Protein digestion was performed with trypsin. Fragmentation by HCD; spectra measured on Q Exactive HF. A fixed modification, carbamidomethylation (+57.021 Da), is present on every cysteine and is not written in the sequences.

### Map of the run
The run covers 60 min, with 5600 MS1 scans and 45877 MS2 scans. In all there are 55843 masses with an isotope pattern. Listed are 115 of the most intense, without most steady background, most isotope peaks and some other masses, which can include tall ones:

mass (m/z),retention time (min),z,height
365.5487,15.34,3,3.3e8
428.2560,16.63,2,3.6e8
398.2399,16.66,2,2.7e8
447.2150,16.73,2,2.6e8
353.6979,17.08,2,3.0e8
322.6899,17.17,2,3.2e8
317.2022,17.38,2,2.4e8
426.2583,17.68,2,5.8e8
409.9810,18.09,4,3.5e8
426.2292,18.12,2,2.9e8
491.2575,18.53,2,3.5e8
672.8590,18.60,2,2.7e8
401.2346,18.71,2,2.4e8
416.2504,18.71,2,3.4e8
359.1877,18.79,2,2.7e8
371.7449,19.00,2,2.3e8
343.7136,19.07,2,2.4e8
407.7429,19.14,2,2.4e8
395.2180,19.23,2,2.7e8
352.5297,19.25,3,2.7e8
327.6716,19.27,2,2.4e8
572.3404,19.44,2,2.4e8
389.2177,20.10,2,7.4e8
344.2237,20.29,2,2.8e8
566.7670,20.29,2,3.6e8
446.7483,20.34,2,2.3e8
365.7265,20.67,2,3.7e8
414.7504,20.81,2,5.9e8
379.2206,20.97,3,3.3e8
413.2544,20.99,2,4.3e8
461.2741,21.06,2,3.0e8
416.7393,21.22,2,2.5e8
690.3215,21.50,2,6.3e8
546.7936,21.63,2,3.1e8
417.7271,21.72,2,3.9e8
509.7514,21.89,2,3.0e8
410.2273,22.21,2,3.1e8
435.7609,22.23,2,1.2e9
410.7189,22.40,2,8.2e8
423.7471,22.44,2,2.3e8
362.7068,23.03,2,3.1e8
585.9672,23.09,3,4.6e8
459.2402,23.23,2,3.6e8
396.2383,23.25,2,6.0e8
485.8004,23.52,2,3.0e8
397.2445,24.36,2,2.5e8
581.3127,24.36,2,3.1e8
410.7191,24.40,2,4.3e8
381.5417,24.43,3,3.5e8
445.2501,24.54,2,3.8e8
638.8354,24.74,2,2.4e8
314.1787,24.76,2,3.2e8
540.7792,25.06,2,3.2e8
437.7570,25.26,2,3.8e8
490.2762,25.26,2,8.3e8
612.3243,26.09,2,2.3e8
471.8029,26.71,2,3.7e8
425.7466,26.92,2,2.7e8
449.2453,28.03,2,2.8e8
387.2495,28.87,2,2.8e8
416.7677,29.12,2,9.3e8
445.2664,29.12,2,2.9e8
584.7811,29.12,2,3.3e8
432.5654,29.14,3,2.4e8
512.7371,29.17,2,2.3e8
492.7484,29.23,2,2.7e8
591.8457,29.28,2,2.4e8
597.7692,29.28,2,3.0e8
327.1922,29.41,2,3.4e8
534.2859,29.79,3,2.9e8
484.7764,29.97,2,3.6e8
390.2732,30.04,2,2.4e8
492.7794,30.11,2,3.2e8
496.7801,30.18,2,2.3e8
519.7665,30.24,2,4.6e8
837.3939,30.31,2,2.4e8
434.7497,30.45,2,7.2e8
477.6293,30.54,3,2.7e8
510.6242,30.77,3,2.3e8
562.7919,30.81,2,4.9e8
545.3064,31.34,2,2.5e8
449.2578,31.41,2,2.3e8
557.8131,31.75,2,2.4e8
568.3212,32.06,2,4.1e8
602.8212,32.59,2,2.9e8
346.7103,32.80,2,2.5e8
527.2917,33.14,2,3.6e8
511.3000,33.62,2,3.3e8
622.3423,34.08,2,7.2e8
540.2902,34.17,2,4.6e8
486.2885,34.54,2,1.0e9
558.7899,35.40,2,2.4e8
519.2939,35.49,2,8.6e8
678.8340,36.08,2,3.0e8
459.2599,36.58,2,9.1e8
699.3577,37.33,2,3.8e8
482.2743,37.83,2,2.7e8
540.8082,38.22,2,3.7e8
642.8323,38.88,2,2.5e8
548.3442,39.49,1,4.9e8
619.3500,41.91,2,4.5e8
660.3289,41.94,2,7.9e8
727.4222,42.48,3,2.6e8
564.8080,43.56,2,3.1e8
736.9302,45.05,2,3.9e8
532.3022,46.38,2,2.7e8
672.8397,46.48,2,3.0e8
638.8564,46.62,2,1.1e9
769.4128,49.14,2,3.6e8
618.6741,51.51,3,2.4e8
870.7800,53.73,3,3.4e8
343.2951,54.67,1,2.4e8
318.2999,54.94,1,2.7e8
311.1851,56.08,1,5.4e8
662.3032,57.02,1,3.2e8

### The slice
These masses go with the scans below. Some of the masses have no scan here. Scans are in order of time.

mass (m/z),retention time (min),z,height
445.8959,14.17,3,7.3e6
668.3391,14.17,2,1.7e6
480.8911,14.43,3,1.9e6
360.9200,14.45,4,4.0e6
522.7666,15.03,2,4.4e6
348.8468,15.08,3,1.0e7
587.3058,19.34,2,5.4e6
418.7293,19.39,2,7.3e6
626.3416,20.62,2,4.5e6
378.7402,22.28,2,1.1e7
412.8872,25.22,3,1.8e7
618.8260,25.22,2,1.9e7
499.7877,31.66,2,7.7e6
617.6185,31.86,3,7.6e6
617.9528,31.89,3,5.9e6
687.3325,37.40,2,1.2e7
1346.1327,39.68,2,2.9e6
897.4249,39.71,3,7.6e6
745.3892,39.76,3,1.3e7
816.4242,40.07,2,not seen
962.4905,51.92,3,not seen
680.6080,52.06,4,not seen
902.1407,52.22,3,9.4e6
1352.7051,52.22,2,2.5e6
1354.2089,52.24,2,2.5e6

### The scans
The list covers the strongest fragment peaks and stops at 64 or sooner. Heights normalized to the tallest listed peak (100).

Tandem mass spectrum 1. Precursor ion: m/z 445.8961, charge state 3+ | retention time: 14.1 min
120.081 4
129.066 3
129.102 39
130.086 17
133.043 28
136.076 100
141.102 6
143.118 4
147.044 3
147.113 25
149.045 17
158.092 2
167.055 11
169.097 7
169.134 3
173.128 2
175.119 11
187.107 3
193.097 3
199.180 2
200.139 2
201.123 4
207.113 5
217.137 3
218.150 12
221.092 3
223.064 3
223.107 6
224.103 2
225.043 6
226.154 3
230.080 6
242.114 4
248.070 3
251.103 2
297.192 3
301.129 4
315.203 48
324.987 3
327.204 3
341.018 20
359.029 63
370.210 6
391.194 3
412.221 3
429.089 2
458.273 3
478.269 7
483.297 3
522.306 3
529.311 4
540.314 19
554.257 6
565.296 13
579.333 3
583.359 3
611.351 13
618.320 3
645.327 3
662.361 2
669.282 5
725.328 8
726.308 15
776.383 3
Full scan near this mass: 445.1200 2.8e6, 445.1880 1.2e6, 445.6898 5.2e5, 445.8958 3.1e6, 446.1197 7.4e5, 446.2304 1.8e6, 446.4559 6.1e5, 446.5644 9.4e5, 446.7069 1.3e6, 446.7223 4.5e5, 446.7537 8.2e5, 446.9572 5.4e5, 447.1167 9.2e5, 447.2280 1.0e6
Shortlist:
1) KPGSIGACSYPAK: near certain, 99%
Interpreted peaks: y_1 (147.113); y_2 (218.150); y_3 (315.203); y_4 (478.269); y_5 (565.296); y_6 (725.328); b_2 (226.154); b_4 (370.210); b_5 (483.297); b_6 (540.314); b_7 (611.351); y_1-H2O (129.102); y_1-NH3 (130.086); y_2-H2O (200.139); y_2-NH3 (201.123); y_3-H2O (297.192); b_6-H2O (522.306); a_7 (583.359); int. GA (129.066); int. PA-CO (141.102); int. PA (169.097); int. SY-CO (223.107); int. PGS-H2O (224.103); int. PGS (242.114); int. CS (248.070); int. SY (251.103); int. PGSIG (412.221); immonium C(cam) (133.043); immonium Y (136.076)

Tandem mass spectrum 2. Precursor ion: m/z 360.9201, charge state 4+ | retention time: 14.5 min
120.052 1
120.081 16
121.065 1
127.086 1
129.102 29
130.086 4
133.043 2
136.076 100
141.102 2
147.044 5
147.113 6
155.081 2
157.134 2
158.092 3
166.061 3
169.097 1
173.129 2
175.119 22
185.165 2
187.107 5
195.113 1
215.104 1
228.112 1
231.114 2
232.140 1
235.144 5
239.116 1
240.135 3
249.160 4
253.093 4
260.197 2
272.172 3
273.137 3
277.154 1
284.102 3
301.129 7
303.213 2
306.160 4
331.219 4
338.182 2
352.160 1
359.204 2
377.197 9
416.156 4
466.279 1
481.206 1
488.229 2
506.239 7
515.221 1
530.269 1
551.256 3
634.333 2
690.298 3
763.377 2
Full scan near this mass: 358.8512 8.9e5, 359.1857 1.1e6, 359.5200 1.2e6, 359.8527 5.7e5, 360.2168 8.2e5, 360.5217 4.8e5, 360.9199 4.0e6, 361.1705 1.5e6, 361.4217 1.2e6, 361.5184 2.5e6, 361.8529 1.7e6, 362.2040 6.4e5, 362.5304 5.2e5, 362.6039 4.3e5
Shortlist:
1) YYHDVEKEAMR: near certain, 99%
Interpreted peaks: y_1 (175.119); y_2 (306.160); y_3 (377.197); y_4 (506.239); y_5 (634.333); y_6 (763.377); y_1-NH3 (158.092); y_4-H2O (488.229); int. DV-CO (187.107); int. DV (215.104); int. HD (253.093); int. YH-CO (273.137); int. YH (301.129); int. HDV (352.160); int. YHD (416.156); int. HDVE (481.206); int. YHDV (515.221); immonium Y (136.076)

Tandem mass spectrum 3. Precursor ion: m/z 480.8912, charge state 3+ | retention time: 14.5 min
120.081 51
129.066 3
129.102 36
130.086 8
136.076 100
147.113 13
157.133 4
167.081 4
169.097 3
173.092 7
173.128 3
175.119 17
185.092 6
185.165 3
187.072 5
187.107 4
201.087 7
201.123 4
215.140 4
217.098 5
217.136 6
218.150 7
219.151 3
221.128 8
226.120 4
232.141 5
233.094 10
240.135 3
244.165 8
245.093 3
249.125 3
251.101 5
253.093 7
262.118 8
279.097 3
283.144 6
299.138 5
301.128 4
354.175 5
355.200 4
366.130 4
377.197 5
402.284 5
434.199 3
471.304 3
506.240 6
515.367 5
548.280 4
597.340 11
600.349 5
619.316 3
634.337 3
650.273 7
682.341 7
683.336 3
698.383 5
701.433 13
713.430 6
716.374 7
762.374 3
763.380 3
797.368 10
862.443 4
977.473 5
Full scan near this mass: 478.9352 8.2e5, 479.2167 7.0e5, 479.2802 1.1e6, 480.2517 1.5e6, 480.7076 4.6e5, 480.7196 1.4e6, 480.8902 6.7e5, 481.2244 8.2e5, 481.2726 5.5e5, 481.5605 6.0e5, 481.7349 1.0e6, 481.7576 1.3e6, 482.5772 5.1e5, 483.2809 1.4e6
The same neutral mass as scan 2, in a different charge state and at about the same time. Recurring here: scan 2's y_1, y_3, y_4, y_5 and y_6.
Shortlist:
1) YYHDVEKEAMR: near certain, 99%
Interpreted peaks: y_1 (175.119); y_3 (377.197); y_4 (506.240); y_5 (634.337); y_6 (763.380); y_7 (862.443); y_8 (977.473); a_2 (299.138); immonium Y (136.076)

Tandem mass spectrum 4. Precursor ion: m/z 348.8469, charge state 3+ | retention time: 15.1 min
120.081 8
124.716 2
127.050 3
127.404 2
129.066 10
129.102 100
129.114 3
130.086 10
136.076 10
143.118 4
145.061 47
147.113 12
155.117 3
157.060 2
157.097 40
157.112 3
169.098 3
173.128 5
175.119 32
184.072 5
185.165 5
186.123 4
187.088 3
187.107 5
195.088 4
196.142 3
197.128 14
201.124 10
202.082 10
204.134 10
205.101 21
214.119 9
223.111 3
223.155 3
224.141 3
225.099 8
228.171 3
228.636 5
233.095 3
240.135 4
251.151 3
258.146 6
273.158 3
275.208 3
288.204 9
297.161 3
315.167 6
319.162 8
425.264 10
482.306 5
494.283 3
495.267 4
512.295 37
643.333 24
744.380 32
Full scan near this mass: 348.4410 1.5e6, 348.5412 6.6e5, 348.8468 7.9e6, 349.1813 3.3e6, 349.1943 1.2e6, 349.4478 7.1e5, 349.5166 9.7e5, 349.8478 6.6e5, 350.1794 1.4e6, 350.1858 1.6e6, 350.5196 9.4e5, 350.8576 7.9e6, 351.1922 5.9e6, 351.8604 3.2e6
Shortlist:
1) SGGVTMSHLR: near certain, 99%
Interpreted peaks: y_1 (175.119); y_2 (288.204); y_3 (425.264); y_4 (512.295); y_5 (643.333); y_6 (744.380); b_2 (145.061); b_3 (202.082); y_4-H2O (494.283); y_4-NH3 (495.267); b_2-H2O (127.050); b_3-H2O (184.072); int. GGV (214.119); int. GVT-H2O (240.135); int. GVT (258.146); int. GGVT (315.167); immonium R (129.114)

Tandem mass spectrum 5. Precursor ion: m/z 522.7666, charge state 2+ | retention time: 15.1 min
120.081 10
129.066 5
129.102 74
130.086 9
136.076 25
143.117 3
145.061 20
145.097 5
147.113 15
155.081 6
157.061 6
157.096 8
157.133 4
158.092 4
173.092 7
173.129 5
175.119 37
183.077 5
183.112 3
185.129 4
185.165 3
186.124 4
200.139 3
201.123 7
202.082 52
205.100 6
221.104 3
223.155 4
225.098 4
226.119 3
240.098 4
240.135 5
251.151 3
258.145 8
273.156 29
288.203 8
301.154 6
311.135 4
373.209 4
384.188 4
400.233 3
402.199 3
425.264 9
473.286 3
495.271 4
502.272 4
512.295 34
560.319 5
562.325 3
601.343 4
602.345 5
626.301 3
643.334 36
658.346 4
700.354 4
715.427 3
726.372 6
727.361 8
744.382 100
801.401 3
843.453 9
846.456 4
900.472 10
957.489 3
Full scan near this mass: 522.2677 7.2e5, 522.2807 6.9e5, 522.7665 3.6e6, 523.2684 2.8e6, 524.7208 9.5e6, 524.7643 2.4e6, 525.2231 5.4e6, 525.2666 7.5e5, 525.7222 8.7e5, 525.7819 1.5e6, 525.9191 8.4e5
Same neutral mass as scan 4, in a different charge state and at about the same time. Recurring here: that scan's b_2, b_3, y_1, y_2, y_3, y_4, y_5 and y_6.
Shortlist:
1) SGGVTMSHLR: near certain, 99%
Interpreted peaks: y_1 (175.119); y_2 (288.203); y_3 (425.264); y_4 (512.295); y_5 (643.334); y_6 (744.382); y_7 (843.453); y_8 (900.472); y_9 (957.489); b_2 (145.061); b_3 (202.082); b_4 (301.154); b_5 (402.199); y_1-NH3 (158.092); y_4-NH3 (495.271); y_6-H2O (726.372); y_6-NH3 (727.361); b_5-H2O (384.188); a_4 (273.156); int. GV-CO (129.102); int. GV (157.096); int. VT-CO (173.129); int. VT-H2O (183.112); int. VT (201.123); int. HL-CO (223.155); int. SH (225.098); int. GVT-H2O (240.135); int. HL (251.151); int. GVT (258.145)

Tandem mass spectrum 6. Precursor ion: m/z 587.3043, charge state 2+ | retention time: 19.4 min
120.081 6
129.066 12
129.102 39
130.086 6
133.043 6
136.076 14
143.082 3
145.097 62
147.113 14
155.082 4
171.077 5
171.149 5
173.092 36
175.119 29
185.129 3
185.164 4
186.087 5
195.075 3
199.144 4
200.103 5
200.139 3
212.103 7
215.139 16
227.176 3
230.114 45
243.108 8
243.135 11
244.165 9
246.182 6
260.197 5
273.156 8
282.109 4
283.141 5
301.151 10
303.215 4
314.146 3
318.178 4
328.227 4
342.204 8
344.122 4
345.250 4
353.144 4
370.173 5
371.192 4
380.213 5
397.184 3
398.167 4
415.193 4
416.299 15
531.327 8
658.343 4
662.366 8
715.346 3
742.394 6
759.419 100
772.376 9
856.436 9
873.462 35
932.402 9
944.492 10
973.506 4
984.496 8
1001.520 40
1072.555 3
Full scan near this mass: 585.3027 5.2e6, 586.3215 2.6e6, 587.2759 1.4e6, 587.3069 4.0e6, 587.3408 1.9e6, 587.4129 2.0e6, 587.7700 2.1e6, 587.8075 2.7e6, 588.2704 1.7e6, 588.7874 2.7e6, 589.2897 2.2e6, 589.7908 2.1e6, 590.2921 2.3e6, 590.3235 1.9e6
Shortlist:
1) TAGANPMDLKR: near certain, 99%
Interpreted peaks: y_1 (175.119); y_2 (303.215); y_3 (416.299); y_4 (531.327); y_5 (662.366); y_6 (759.419); y_6++ (380.213); y_7 (873.462); y_8 (944.492); y_9 (1001.520); y_10 (1072.555); b_2 (173.092); b_3 (230.114); b_4 (301.151); b_5 (415.193); y_6-NH3 (742.394); y_7-NH3 (856.436); y_9-NH3 (984.496); b_2-H2O (155.082); b_3-H2O (212.103); b_4-H2O (283.141); b_5-H2O (397.184); b_5-NH3 (398.167); a_2 (145.097); a_4 (273.156); int. AG (129.066); int. AN (186.087); int. AGA (200.103); int. GAN (243.108); int. AGAN (314.146)

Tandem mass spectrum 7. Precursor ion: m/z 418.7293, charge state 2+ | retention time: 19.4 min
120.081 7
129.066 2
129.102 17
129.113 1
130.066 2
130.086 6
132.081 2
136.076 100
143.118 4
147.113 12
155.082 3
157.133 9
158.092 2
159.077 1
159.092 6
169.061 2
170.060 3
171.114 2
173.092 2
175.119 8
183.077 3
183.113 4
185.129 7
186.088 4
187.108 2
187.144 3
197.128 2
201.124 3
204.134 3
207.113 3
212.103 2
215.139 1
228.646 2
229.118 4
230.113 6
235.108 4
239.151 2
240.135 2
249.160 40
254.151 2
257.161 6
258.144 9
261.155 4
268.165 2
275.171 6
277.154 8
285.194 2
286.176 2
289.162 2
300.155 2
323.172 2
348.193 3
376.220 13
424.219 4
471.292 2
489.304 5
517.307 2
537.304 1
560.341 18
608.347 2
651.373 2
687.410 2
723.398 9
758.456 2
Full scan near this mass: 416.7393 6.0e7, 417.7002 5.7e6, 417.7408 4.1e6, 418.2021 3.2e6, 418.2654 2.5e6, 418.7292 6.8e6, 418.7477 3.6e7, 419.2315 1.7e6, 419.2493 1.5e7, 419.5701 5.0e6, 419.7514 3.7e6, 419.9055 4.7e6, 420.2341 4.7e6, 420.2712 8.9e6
Shortlist:
1) LDALYGGK: near certain, 99%
Interpreted peaks: y_1 (147.113); y_2 (204.134); y_3 (261.155); y_4 (424.219); y_5 (537.304); b_2 (229.118); b_3 (300.155); y_1-H2O (129.102); y_1-NH3 (130.086); y_2-NH3 (187.108); a_2 (201.124); int. ALY (348.193); immonium Y (136.076)

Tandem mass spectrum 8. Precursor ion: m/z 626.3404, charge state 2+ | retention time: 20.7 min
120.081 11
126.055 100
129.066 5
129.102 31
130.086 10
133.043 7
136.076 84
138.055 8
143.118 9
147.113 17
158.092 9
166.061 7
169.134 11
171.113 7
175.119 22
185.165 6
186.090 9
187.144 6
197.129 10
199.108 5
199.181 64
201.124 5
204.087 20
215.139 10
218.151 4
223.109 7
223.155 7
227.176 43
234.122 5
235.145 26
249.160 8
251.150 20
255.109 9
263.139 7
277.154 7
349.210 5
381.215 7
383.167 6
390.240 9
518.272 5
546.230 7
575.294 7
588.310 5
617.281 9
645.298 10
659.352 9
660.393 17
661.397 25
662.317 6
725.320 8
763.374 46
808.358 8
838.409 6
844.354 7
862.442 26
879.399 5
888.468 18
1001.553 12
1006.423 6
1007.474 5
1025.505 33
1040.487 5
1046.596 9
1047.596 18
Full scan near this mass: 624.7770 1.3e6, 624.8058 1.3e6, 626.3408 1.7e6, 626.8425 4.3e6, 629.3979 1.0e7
Shortlist:
1) LLYVTSGHYAK: near certain, 99%
Interpreted peaks: y_1 (147.113); y_2 (218.151); y_3 (381.215); y_4 (518.272); y_5 (575.294); y_7 (763.374); y_8 (862.442); y_9 (1025.505); b_2 (227.176); b_3 (390.240); y_1-H2O (129.102); y_1-NH3 (130.086); y_2-NH3 (201.124); y_6-NH3 (645.298); a_2 (199.181); int. TSGH (383.167); immonium Y (136.076)

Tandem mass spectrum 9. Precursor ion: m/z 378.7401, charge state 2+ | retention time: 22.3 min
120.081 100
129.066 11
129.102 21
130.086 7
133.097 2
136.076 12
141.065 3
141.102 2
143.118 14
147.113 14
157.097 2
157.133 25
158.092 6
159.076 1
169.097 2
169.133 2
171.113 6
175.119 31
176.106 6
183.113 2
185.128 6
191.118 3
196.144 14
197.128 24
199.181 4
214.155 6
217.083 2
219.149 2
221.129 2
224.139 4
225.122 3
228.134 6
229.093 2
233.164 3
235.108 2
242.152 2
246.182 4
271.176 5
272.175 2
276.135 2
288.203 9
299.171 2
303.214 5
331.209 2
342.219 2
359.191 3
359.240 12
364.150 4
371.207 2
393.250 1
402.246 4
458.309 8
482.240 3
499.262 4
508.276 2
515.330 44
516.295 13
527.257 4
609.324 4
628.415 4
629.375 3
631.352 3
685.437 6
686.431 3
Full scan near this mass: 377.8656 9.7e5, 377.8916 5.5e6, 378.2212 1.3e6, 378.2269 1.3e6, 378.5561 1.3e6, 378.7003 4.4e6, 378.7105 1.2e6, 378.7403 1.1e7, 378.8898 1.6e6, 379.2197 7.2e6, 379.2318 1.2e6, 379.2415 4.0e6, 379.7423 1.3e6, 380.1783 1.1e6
Shortlist:
1) AGLGVAIR: near certain, 99%
Interpreted peaks: y_1 (175.119); y_2 (288.203); y_3 (359.240); y_4 (458.309); y_5 (515.330); y_6 (628.415); y_7 (685.437); b_2 (129.066); b_3 (242.152); b_4 (299.171); y_1-NH3 (158.092); y_2-NH3 (271.176); b_3-H2O (224.139); a_3 (214.155); int. GLG (228.134)

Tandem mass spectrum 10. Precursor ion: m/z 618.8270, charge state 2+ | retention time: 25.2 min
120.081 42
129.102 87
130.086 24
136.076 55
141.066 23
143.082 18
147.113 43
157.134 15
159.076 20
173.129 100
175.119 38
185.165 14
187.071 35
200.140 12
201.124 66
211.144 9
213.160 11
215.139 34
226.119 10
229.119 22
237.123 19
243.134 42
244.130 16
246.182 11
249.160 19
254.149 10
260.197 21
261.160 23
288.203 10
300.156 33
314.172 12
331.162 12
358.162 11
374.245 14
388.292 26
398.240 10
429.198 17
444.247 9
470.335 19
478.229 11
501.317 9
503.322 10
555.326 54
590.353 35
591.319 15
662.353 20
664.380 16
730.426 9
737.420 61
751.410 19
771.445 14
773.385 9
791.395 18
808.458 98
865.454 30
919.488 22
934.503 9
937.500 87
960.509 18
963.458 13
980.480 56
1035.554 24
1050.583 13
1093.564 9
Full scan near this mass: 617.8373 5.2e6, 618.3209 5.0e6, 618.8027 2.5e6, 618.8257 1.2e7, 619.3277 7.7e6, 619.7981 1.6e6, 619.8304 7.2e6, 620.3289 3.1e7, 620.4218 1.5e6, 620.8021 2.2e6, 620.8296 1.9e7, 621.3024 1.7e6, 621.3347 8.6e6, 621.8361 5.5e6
Shortlist:
1) ADIEAFSDKLK: near certain, 99%
Interpreted peaks: y_1 (147.113); y_2 (260.197); y_3 (388.292); y_4 (503.322); y_5 (590.353); y_6 (737.420); y_7 (808.458); y_8 (937.500); y_9 (1050.583); b_2 (187.071); b_3 (300.156); b_4 (429.198); y_1-H2O (129.102); y_1-NH3 (130.086); y_8-H2O (919.488); a_2 (159.076); int. IEA (314.172); int. SDK (331.162); int. DIE (358.162); int. SDKL (444.247); int. FSDK (478.229); immonium F (120.081)

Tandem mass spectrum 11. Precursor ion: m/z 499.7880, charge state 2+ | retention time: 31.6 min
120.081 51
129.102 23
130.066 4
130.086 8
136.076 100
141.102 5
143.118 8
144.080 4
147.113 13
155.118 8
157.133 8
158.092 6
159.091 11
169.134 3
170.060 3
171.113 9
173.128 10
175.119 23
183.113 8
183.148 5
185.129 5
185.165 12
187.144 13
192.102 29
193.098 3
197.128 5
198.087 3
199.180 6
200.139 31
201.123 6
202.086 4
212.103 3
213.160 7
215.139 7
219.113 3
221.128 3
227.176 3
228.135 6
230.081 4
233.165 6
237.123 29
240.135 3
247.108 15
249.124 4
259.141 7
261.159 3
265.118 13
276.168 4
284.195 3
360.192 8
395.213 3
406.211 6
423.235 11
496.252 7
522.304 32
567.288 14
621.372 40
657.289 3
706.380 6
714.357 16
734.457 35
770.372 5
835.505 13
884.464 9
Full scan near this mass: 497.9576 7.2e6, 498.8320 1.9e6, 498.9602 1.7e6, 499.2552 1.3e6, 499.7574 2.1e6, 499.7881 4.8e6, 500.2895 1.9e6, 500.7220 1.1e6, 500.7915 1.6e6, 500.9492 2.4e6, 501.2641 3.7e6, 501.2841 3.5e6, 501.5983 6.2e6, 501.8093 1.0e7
Shortlist:
1) YTIVVFTR: near certain, 99%
Interpreted peaks: y_1 (175.119); y_2 (276.168); y_3 (423.235); y_4 (522.304); y_5 (621.372); y_6 (734.457); y_7 (835.505); b_2 (265.118); y_1-NH3 (158.092); y_2-NH3 (259.141); y_3-NH3 (406.211); b_2-H2O (247.108); b_3-H2O (360.192); a_2 (237.123); int. IV-CO (185.165); int. TI-CO (187.144); int. TI-H2O (197.128); int. IV (213.160); int. TI (215.139); int. FT-CO (221.128); int. FT (249.124); immonium F (120.081); immonium Y (136.076)

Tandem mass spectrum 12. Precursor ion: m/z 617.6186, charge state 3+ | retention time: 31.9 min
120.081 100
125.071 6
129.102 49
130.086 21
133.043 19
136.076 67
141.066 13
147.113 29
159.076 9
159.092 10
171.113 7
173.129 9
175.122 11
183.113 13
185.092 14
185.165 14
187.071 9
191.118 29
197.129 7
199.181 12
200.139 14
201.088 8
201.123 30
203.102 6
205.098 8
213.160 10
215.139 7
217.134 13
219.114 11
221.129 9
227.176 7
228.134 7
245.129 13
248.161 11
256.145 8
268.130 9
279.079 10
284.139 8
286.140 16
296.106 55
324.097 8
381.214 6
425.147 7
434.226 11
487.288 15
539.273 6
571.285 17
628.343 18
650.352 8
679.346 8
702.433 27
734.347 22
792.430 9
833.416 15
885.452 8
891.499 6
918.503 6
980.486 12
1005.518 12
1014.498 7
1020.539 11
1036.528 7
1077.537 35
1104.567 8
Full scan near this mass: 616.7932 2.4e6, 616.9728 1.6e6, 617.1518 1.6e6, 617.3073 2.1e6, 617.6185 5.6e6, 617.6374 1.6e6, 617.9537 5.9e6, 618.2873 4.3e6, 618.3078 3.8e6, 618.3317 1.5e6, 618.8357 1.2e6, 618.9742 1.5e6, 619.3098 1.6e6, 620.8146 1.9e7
Shortlist:
1) CYTTTFPFVYHGETK: near certain, 99%
Interpreted peaks: y_1 (147.113); y_2 (248.161); y_4 (434.226); y_5 (571.285); y_6 (734.347); y_7 (833.416); y_8 (980.486); y_9 (1077.537); y_9++ (539.273); b_3 (425.147); y_1-H2O (129.102); y_1-NH3 (130.086); a_1 (133.043); a_2 (296.106); int. GE-CO (159.076); int. TT-H2O (185.092); int. GE (187.071); int. TT (203.102); int. FP-CO (217.134); int. FP (245.129); immonium F (120.081); immonium Y (136.076)

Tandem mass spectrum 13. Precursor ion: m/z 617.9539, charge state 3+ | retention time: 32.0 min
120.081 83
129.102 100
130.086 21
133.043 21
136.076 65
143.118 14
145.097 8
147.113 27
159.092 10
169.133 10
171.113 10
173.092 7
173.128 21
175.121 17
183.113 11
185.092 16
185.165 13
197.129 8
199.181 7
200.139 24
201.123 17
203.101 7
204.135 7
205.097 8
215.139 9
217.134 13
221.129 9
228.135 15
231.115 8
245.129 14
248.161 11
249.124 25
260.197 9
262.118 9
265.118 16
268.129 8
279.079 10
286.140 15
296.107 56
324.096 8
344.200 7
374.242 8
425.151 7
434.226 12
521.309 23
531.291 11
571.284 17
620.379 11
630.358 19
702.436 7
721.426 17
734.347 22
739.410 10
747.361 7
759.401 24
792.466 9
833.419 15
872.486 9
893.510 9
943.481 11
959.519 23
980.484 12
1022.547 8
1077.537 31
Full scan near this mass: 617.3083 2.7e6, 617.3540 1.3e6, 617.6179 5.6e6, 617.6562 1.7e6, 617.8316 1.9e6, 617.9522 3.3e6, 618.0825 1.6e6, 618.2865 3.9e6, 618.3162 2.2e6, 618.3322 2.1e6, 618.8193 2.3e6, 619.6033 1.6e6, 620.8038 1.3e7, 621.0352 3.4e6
Shortlist:
1) CYTTTFPFVYHGETK picked at isotope +1: near certain, 99%
Interpreted peaks: y_1 (147.113); y_2 (248.161); y_4 (434.226); y_5 (571.284); y_6 (734.347); y_7 (833.419); y_8 (980.484); y_9 (1077.537); b_3 (425.151); y_1-H2O (129.102); y_1-NH3 (130.086); a_1 (133.043); a_2 (296.107); int. PFV (344.200); immonium F (120.081); immonium Y (136.076)

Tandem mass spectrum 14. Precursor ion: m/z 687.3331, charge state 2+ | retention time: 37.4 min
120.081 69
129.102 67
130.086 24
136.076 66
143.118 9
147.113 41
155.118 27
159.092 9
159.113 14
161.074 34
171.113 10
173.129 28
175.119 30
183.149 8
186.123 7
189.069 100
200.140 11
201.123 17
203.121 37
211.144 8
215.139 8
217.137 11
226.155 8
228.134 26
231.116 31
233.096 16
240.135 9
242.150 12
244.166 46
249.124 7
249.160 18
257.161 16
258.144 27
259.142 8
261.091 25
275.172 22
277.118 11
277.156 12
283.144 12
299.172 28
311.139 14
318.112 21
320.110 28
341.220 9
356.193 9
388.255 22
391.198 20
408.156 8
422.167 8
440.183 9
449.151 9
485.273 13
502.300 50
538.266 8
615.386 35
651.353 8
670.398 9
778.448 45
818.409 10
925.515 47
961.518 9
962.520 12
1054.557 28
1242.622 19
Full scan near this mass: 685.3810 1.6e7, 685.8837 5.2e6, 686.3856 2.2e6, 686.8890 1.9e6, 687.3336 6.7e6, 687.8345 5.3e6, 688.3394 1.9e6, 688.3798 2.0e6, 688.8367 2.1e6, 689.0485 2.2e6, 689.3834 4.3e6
Shortlist: none found

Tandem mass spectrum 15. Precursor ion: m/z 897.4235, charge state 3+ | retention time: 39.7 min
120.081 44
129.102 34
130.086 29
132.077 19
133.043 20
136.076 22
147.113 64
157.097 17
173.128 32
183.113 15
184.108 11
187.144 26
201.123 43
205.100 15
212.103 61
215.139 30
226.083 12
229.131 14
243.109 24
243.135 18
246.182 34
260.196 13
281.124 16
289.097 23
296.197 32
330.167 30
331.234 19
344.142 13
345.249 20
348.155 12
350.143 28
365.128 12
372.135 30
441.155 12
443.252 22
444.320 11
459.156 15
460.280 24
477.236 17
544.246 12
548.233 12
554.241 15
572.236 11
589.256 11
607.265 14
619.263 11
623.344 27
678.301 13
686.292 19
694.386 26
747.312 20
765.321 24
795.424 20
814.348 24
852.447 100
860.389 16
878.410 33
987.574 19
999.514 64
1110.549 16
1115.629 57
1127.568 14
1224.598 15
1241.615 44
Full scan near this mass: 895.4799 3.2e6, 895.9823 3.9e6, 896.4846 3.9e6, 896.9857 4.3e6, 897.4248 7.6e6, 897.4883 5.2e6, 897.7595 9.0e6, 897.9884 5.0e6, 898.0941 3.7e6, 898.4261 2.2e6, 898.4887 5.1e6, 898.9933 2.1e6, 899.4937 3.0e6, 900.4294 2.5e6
Shortlist:
1) ISLEFCGAPNCSINQFGTAYDVVK: near certain, 99%
Interpreted peaks: y_1 (147.113); y_2 (246.182); y_3 (345.249); y_3++ (173.128); y_4 (460.280); y_5 (623.344); y_7 (795.424); y_8 (852.447); y_9 (999.514); y_10 (1127.568); y_11 (1241.615); b_2 (201.123); b_4 (443.252); b_8 (878.410); y_1-H2O (129.102); y_1-NH3 (130.086); y_10-NH3 (1110.549); y_11-NH3 (1224.598); b_2-H2O (183.113); b_3-H2O (296.197); int. PN-CO (184.108); int. PN (212.103); int. LE-CO (215.139); int. NQ (243.109); int. LE (243.135); int. CGA (289.097); int. SLE (330.167); int. FCG (365.128); int. PNC (372.135); int. SLEF (477.236); int. PNCSIN (686.292); immonium F (120.081); immonium C(cam) (133.043); immonium Y (136.076)

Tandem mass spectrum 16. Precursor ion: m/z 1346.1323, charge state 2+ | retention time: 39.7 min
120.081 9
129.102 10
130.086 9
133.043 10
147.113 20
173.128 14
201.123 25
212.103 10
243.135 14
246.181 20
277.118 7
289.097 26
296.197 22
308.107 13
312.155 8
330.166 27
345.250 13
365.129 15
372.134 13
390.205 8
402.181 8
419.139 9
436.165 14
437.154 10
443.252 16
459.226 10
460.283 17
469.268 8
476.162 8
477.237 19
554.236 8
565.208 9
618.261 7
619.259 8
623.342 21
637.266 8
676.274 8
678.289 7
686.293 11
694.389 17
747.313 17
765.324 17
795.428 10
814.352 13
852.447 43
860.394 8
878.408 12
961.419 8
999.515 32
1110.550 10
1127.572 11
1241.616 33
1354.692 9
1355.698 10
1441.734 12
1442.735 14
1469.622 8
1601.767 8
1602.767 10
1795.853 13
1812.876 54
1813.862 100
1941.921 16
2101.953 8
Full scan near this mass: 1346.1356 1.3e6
Shortlist:
1) ISLEFCGAPNCSINQFGTAYDVVK picked at isotope +1: likely, 80%
2) ISLEFCGAPN(+0.98)CSINQFGTAYDVVK: long shot, 20%
Interpreted peaks (first sequence): y_1 (147.113); y_2 (246.181); y_3 (345.250); y_5 (623.342); y_7 (795.428); y_8 (852.447); y_9 (999.515); y_10 (1127.572); y_11 (1241.616); y_12 (1354.692); y_13 (1441.734); y_14 (1601.767); b_2 (201.123); b_4 (443.252); b_8 (878.408); y_1-H2O (129.102); y_1-NH3 (130.086); y_10-NH3 (1110.550); b_3-H2O (296.197); b_8-H2O (860.394); a_2 (173.128); int. PN (212.103); int. LE (243.135); int. EF (277.118); int. CGA (289.097); int. FC (308.107); int. SLE-H2O (312.155); int. SLE (330.166); int. FCG (365.129); int. PNC (372.134); int. LEF (390.205); int. FCGA (436.165); int. SLEF (477.237); int. PNCSIN (686.293); immonium F (120.081); immonium C(cam) (133.043); y_12 M+1 (1355.698); y_13 M+1 (1442.735); y_14 M+1 (1602.767)

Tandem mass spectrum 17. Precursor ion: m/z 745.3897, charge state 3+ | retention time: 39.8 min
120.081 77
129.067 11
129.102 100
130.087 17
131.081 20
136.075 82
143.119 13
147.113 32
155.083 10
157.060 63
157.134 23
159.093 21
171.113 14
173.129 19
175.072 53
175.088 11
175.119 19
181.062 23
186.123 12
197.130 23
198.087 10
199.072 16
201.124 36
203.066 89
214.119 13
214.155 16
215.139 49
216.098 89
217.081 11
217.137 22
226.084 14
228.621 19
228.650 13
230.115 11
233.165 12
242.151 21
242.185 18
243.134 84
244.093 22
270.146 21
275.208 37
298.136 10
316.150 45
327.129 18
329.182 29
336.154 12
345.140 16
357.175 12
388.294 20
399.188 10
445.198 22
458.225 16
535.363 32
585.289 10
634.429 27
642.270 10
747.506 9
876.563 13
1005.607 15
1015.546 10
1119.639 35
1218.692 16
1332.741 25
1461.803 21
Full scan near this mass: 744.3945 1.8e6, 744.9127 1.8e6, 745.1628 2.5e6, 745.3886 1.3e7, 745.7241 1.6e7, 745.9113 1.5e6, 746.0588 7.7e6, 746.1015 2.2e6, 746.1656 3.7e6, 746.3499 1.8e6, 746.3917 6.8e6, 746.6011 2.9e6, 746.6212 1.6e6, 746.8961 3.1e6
Shortlist:
1) SDLESQIENVNEEIVFLKK: near certain, 99%
Interpreted peaks: y_1 (147.113); y_2 (275.208); y_3 (388.294); y_4 (535.363); y_5 (634.429); y_6 (747.506); y_7 (876.563); y_8 (1005.607); y_9 (1119.639); y_10 (1218.692); y_11 (1332.741); y_12 (1461.803); b_2 (203.066); b_3 (316.150); b_4 (445.198); y_1-H2O (129.102); y_1-NH3 (130.087); b_3-H2O (298.136); b_6-H2O (642.270); a_2 (175.072); int. ESQ-H2O (327.129); int. SQI (329.182); int. ESQ (345.140); int. IEN (357.175); int. LESQ (458.225); immonium F (120.081)

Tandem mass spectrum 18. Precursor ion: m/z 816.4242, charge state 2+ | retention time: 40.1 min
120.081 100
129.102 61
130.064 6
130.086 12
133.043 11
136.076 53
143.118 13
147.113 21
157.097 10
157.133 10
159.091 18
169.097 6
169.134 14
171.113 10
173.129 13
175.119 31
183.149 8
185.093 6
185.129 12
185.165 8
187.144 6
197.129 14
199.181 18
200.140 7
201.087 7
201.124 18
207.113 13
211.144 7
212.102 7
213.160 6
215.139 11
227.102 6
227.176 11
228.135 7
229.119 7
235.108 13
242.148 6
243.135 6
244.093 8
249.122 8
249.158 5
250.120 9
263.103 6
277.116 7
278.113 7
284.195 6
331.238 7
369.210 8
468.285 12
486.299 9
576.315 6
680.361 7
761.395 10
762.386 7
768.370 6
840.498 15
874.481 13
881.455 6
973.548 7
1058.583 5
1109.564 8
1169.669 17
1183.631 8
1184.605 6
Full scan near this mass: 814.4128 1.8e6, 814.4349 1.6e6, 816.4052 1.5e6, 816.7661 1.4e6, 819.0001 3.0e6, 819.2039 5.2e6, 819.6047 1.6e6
Shortlist: unknown

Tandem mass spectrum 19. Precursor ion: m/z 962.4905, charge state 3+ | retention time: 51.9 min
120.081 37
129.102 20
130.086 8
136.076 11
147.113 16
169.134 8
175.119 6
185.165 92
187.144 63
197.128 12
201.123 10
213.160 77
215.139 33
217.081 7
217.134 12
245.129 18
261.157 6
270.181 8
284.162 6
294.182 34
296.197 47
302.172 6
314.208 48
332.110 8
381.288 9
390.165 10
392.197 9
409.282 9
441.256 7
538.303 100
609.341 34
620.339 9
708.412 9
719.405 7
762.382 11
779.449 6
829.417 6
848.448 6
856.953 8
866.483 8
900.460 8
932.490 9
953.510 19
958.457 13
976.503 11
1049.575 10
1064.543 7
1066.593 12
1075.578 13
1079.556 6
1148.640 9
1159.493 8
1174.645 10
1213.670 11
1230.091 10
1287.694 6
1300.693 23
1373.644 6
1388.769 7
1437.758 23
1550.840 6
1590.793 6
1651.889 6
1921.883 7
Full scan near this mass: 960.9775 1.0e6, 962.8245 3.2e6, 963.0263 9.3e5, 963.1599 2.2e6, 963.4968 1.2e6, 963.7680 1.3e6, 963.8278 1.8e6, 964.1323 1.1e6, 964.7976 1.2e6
Shortlist:
1) VLTLSEDSPYETLHSFISSAVAPFFK: near certain, 99%
Interpreted peaks: y_1 (147.113); y_2 (294.182); y_3 (441.256); y_4 (538.303); y_5 (609.341); y_6 (708.412); y_7 (779.449); y_8 (866.483); y_9 (953.510); y_10 (1066.593); y_11 (1213.670); y_12 (1300.693); y_13 (1437.758); y_14 (1550.840); y_15 (1651.889); y_19++ (1064.543); y_22++ (1230.091); b_2 (213.160); b_3 (314.208); y_1-H2O (129.102); y_1-NH3 (130.086); y_10-NH3 (1049.575); b_3-H2O (296.197); b_4-H2O (409.282); a_2 (185.165); int. LT-CO (187.144); int. LT-H2O (197.128); int. LS (201.123); int. LT (215.139); int. SE (217.081); int. PF-CO (217.134); int. PF (245.129); int. TLS-H2O (284.162); int. TLS (302.172); int. SED (332.110); int. PYE (390.165); int. PFF (392.197); immonium F (120.081); immonium Y (136.076)

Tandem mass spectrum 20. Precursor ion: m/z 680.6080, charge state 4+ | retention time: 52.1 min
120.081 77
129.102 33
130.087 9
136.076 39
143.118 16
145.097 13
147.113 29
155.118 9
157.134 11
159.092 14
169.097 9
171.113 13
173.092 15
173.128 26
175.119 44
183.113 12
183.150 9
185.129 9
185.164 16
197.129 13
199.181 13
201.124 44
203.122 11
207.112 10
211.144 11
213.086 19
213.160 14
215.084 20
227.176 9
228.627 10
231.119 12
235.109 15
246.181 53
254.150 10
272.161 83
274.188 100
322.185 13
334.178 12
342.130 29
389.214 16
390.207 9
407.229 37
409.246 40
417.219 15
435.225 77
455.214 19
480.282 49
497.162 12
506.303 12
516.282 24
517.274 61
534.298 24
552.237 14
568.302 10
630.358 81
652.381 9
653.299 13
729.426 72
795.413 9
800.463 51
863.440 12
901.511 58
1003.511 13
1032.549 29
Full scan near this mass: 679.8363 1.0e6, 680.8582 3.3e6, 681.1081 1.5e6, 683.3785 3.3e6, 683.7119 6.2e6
Shortlist:
1) RGGFKDTTPDELLSAVMTAVLQDVR: very likely, 90%
Interpreted peaks: y_1 (175.119); y_2 (274.188); y_3 (389.214); y_4 (517.274); y_5 (630.358); y_6 (729.426); y_7 (800.463); y_8 (901.511); y_9 (1032.549); b_8 (863.440); int. LSA-H2O (254.150); int. LSA (272.161); int. PDE (342.130); int. PDEL (455.214); int. PDELL (568.302); immonium F (120.081)

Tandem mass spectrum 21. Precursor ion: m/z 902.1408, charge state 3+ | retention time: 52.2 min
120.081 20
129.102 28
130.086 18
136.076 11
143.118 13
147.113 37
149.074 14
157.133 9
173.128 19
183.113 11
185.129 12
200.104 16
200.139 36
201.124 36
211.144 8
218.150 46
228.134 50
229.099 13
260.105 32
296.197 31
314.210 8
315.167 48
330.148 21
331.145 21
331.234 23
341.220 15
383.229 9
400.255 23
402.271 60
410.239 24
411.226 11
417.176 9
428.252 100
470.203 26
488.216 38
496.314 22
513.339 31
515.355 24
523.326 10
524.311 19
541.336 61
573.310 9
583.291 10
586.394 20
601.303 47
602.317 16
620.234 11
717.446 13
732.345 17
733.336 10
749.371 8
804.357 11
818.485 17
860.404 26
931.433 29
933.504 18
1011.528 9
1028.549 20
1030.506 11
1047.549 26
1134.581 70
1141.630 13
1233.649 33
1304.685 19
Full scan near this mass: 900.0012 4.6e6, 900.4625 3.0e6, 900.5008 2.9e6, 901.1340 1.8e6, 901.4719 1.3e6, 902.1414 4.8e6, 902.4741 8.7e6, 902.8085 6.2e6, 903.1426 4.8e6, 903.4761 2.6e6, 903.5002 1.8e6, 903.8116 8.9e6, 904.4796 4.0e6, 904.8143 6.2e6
Shortlist:
1) ISLNIPMTSAIMQAVSNDTMAIALAK: near certain, 99%
Interpreted peaks: y_1 (147.113); y_2 (218.150); y_3 (331.234); y_4 (402.271); y_5 (515.355); y_6 (586.394); y_8 (818.485); y_9 (933.504); y_10 (1047.549); y_11 (1134.581); y_12 (1233.649); y_13 (1304.685); b_2 (201.124); b_3 (314.210); b_4 (428.252); b_5 (541.336); b_10 (1028.549); b_11 (1141.630); y_1-H2O (129.102); y_1-NH3 (130.086); y_2-H2O (200.139); b_2-H2O (183.113); b_3-H2O (296.197); b_4-H2O (410.239); b_4-NH3 (411.226); b_5-H2O (523.326); b_5-NH3 (524.311); b_10-NH3 (1011.528); a_2 (173.128); a_4 (400.255); a_5 (513.339); int. AI-CO (157.133); int. AI (185.129); int. QA (200.104); int. IP (211.144); int. LN (228.134); int. PM (229.099); int. MQ (260.105); int. SLN (315.167); int. PMT (330.148); int. MQA (331.145); int. LNI (341.220); int. PMTSA (488.216); int. PMTSAI (601.303)

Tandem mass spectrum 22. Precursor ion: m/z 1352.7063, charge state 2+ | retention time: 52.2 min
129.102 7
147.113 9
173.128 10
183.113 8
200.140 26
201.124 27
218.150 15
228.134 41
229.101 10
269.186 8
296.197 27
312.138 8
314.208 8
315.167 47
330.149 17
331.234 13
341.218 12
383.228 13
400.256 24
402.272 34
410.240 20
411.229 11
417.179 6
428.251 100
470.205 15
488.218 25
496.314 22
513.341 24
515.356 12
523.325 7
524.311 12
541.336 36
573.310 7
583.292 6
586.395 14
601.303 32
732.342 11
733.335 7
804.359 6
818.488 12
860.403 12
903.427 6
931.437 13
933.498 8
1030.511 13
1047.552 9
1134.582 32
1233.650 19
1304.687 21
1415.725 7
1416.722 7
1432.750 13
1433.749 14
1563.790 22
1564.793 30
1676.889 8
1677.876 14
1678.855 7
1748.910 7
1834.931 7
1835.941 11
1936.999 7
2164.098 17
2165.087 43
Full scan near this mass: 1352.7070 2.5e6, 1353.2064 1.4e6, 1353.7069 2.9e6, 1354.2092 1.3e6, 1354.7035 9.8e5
The same neutral mass as scan 21, at another charge and at about the same time. The peaks in common include scan 21's y_4, y_5, y_6, y_8, y_10, y_11, y_12 and y_13.
Shortlist:
1) ISLNIPMTSAIMQAVSNDTMAIALAK: near certain, 99%
Interpreted peaks: y_1 (147.113); y_2 (218.150); y_3 (331.234); y_4 (402.272); y_5 (515.356); y_6 (586.395); y_8 (818.488); y_10 (1047.552); y_11 (1134.582); y_12 (1233.650); y_13 (1304.687); y_14 (1432.750); y_15 (1563.790); y_16 (1676.889); y_18 (1834.931); y_21 (2164.098); b_2 (201.124); b_3 (314.208); b_4 (428.251); b_5 (541.336); y_1-H2O (129.102); y_2-H2O (200.140); y_14-NH3 (1415.725); b_2-H2O (183.113); b_3-H2O (296.197); b_4-H2O (410.240); b_4-NH3 (411.229); b_5-H2O (523.325); b_5-NH3 (524.311); a_2 (173.128); a_4 (400.256); a_5 (513.341); int. LN (228.134); int. PM (229.101); int. PMT-H2O (312.138); int. SLN (315.167); int. PMT (330.149); int. LNI (341.218); int. PMTS (417.179); int. PMTSA (488.218); int. PMTSAI (601.303); y_14-NH3 M+1 (1416.722); y_14 M+1 (1433.749); y_15 M+1 (1564.793); y_18 M+1 (1835.941)

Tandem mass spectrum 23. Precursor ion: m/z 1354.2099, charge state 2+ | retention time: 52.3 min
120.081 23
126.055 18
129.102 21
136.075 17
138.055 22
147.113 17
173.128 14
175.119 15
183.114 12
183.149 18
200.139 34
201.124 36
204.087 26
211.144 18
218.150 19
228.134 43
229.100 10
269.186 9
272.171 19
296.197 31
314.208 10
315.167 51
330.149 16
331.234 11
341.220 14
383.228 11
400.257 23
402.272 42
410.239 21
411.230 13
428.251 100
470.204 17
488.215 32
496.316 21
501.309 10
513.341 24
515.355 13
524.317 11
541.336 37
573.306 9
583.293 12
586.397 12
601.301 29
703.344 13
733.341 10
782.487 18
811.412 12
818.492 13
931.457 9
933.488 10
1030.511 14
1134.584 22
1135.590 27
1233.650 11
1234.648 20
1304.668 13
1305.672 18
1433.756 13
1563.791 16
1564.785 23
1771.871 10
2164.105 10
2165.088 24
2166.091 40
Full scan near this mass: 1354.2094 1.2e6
Shortlist:
1) ISLNIPMTSAIMQAVSNDTMAIALAK picked at isotope +3: very likely, 90%
2) ISLNIPMTSAIMQ(+0.98)AVSNDTMAIALAK picked at isotope +2: long shot, 10%
Interpreted peaks (first sequence): y_1 (147.113); y_2 (218.150); y_3 (331.234); y_4 (402.272); y_5 (515.355); y_6 (586.397); y_11 (1134.584); y_12 (1233.650); y_15 (1563.791); y_21 (2164.105); b_2 (201.124); b_3 (314.208); b_4 (428.251); b_5 (541.336); y_1-H2O (129.102); y_2-H2O (200.139); b_2-H2O (183.114); b_3-H2O (296.197); b_4-H2O (410.239); a_2 (173.128); a_4 (400.257); a_5 (513.341); int. SLN (315.167); int. PMT (330.149); int. LNI (341.220); int. PMTSA (488.215); int. PMTSAI (601.301); y_11 M+1 (1135.590); y_12 M+1 (1234.648); y_15 M+1 (1564.785)

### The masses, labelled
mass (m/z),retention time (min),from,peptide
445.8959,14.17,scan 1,KPGSIGACSYPAK
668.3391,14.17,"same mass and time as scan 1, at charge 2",KPGSIGACSYPAK
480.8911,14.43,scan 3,YYHDVEKEAMR
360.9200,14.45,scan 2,YYHDVEKEAMR
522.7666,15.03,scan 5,SGGVTMSHLR
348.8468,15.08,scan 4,SGGVTMSHLR
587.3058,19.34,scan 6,TAGANPMDLKR
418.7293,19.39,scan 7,LDALYGGK
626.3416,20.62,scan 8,LLYVTSGHYAK
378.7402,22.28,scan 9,AGLGVAIR
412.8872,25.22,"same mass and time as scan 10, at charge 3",ADIEAFSDKLK
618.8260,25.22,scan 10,ADIEAFSDKLK
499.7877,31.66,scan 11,YTIVVFTR
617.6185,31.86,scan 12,CYTTTFPFVYHGETK
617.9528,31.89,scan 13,CYTTTFPFVYHGETK picked at isotope +1
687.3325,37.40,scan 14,unknown
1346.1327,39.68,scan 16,ISLEFCGAPNCSINQFGTAYDVVK picked at isotope +1 (uncertain)
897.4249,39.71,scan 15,ISLEFCGAPNCSINQFGTAYDVVK
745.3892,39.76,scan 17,SDLESQIENVNEEIVFLKK
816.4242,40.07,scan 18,unknown
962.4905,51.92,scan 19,VLTLSEDSPYETLHSFISSAVAPFFK
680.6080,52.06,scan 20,RGGFKDTTPDELLSAVMTAVLQDVR
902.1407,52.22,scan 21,ISLNIPMTSAIMQAVSNDTMAIALAK
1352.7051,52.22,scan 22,ISLNIPMTSAIMQAVSNDTMAIALAK
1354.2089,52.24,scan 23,ISLNIPMTSAIMQAVSNDTMAIALAK picked at isotope +3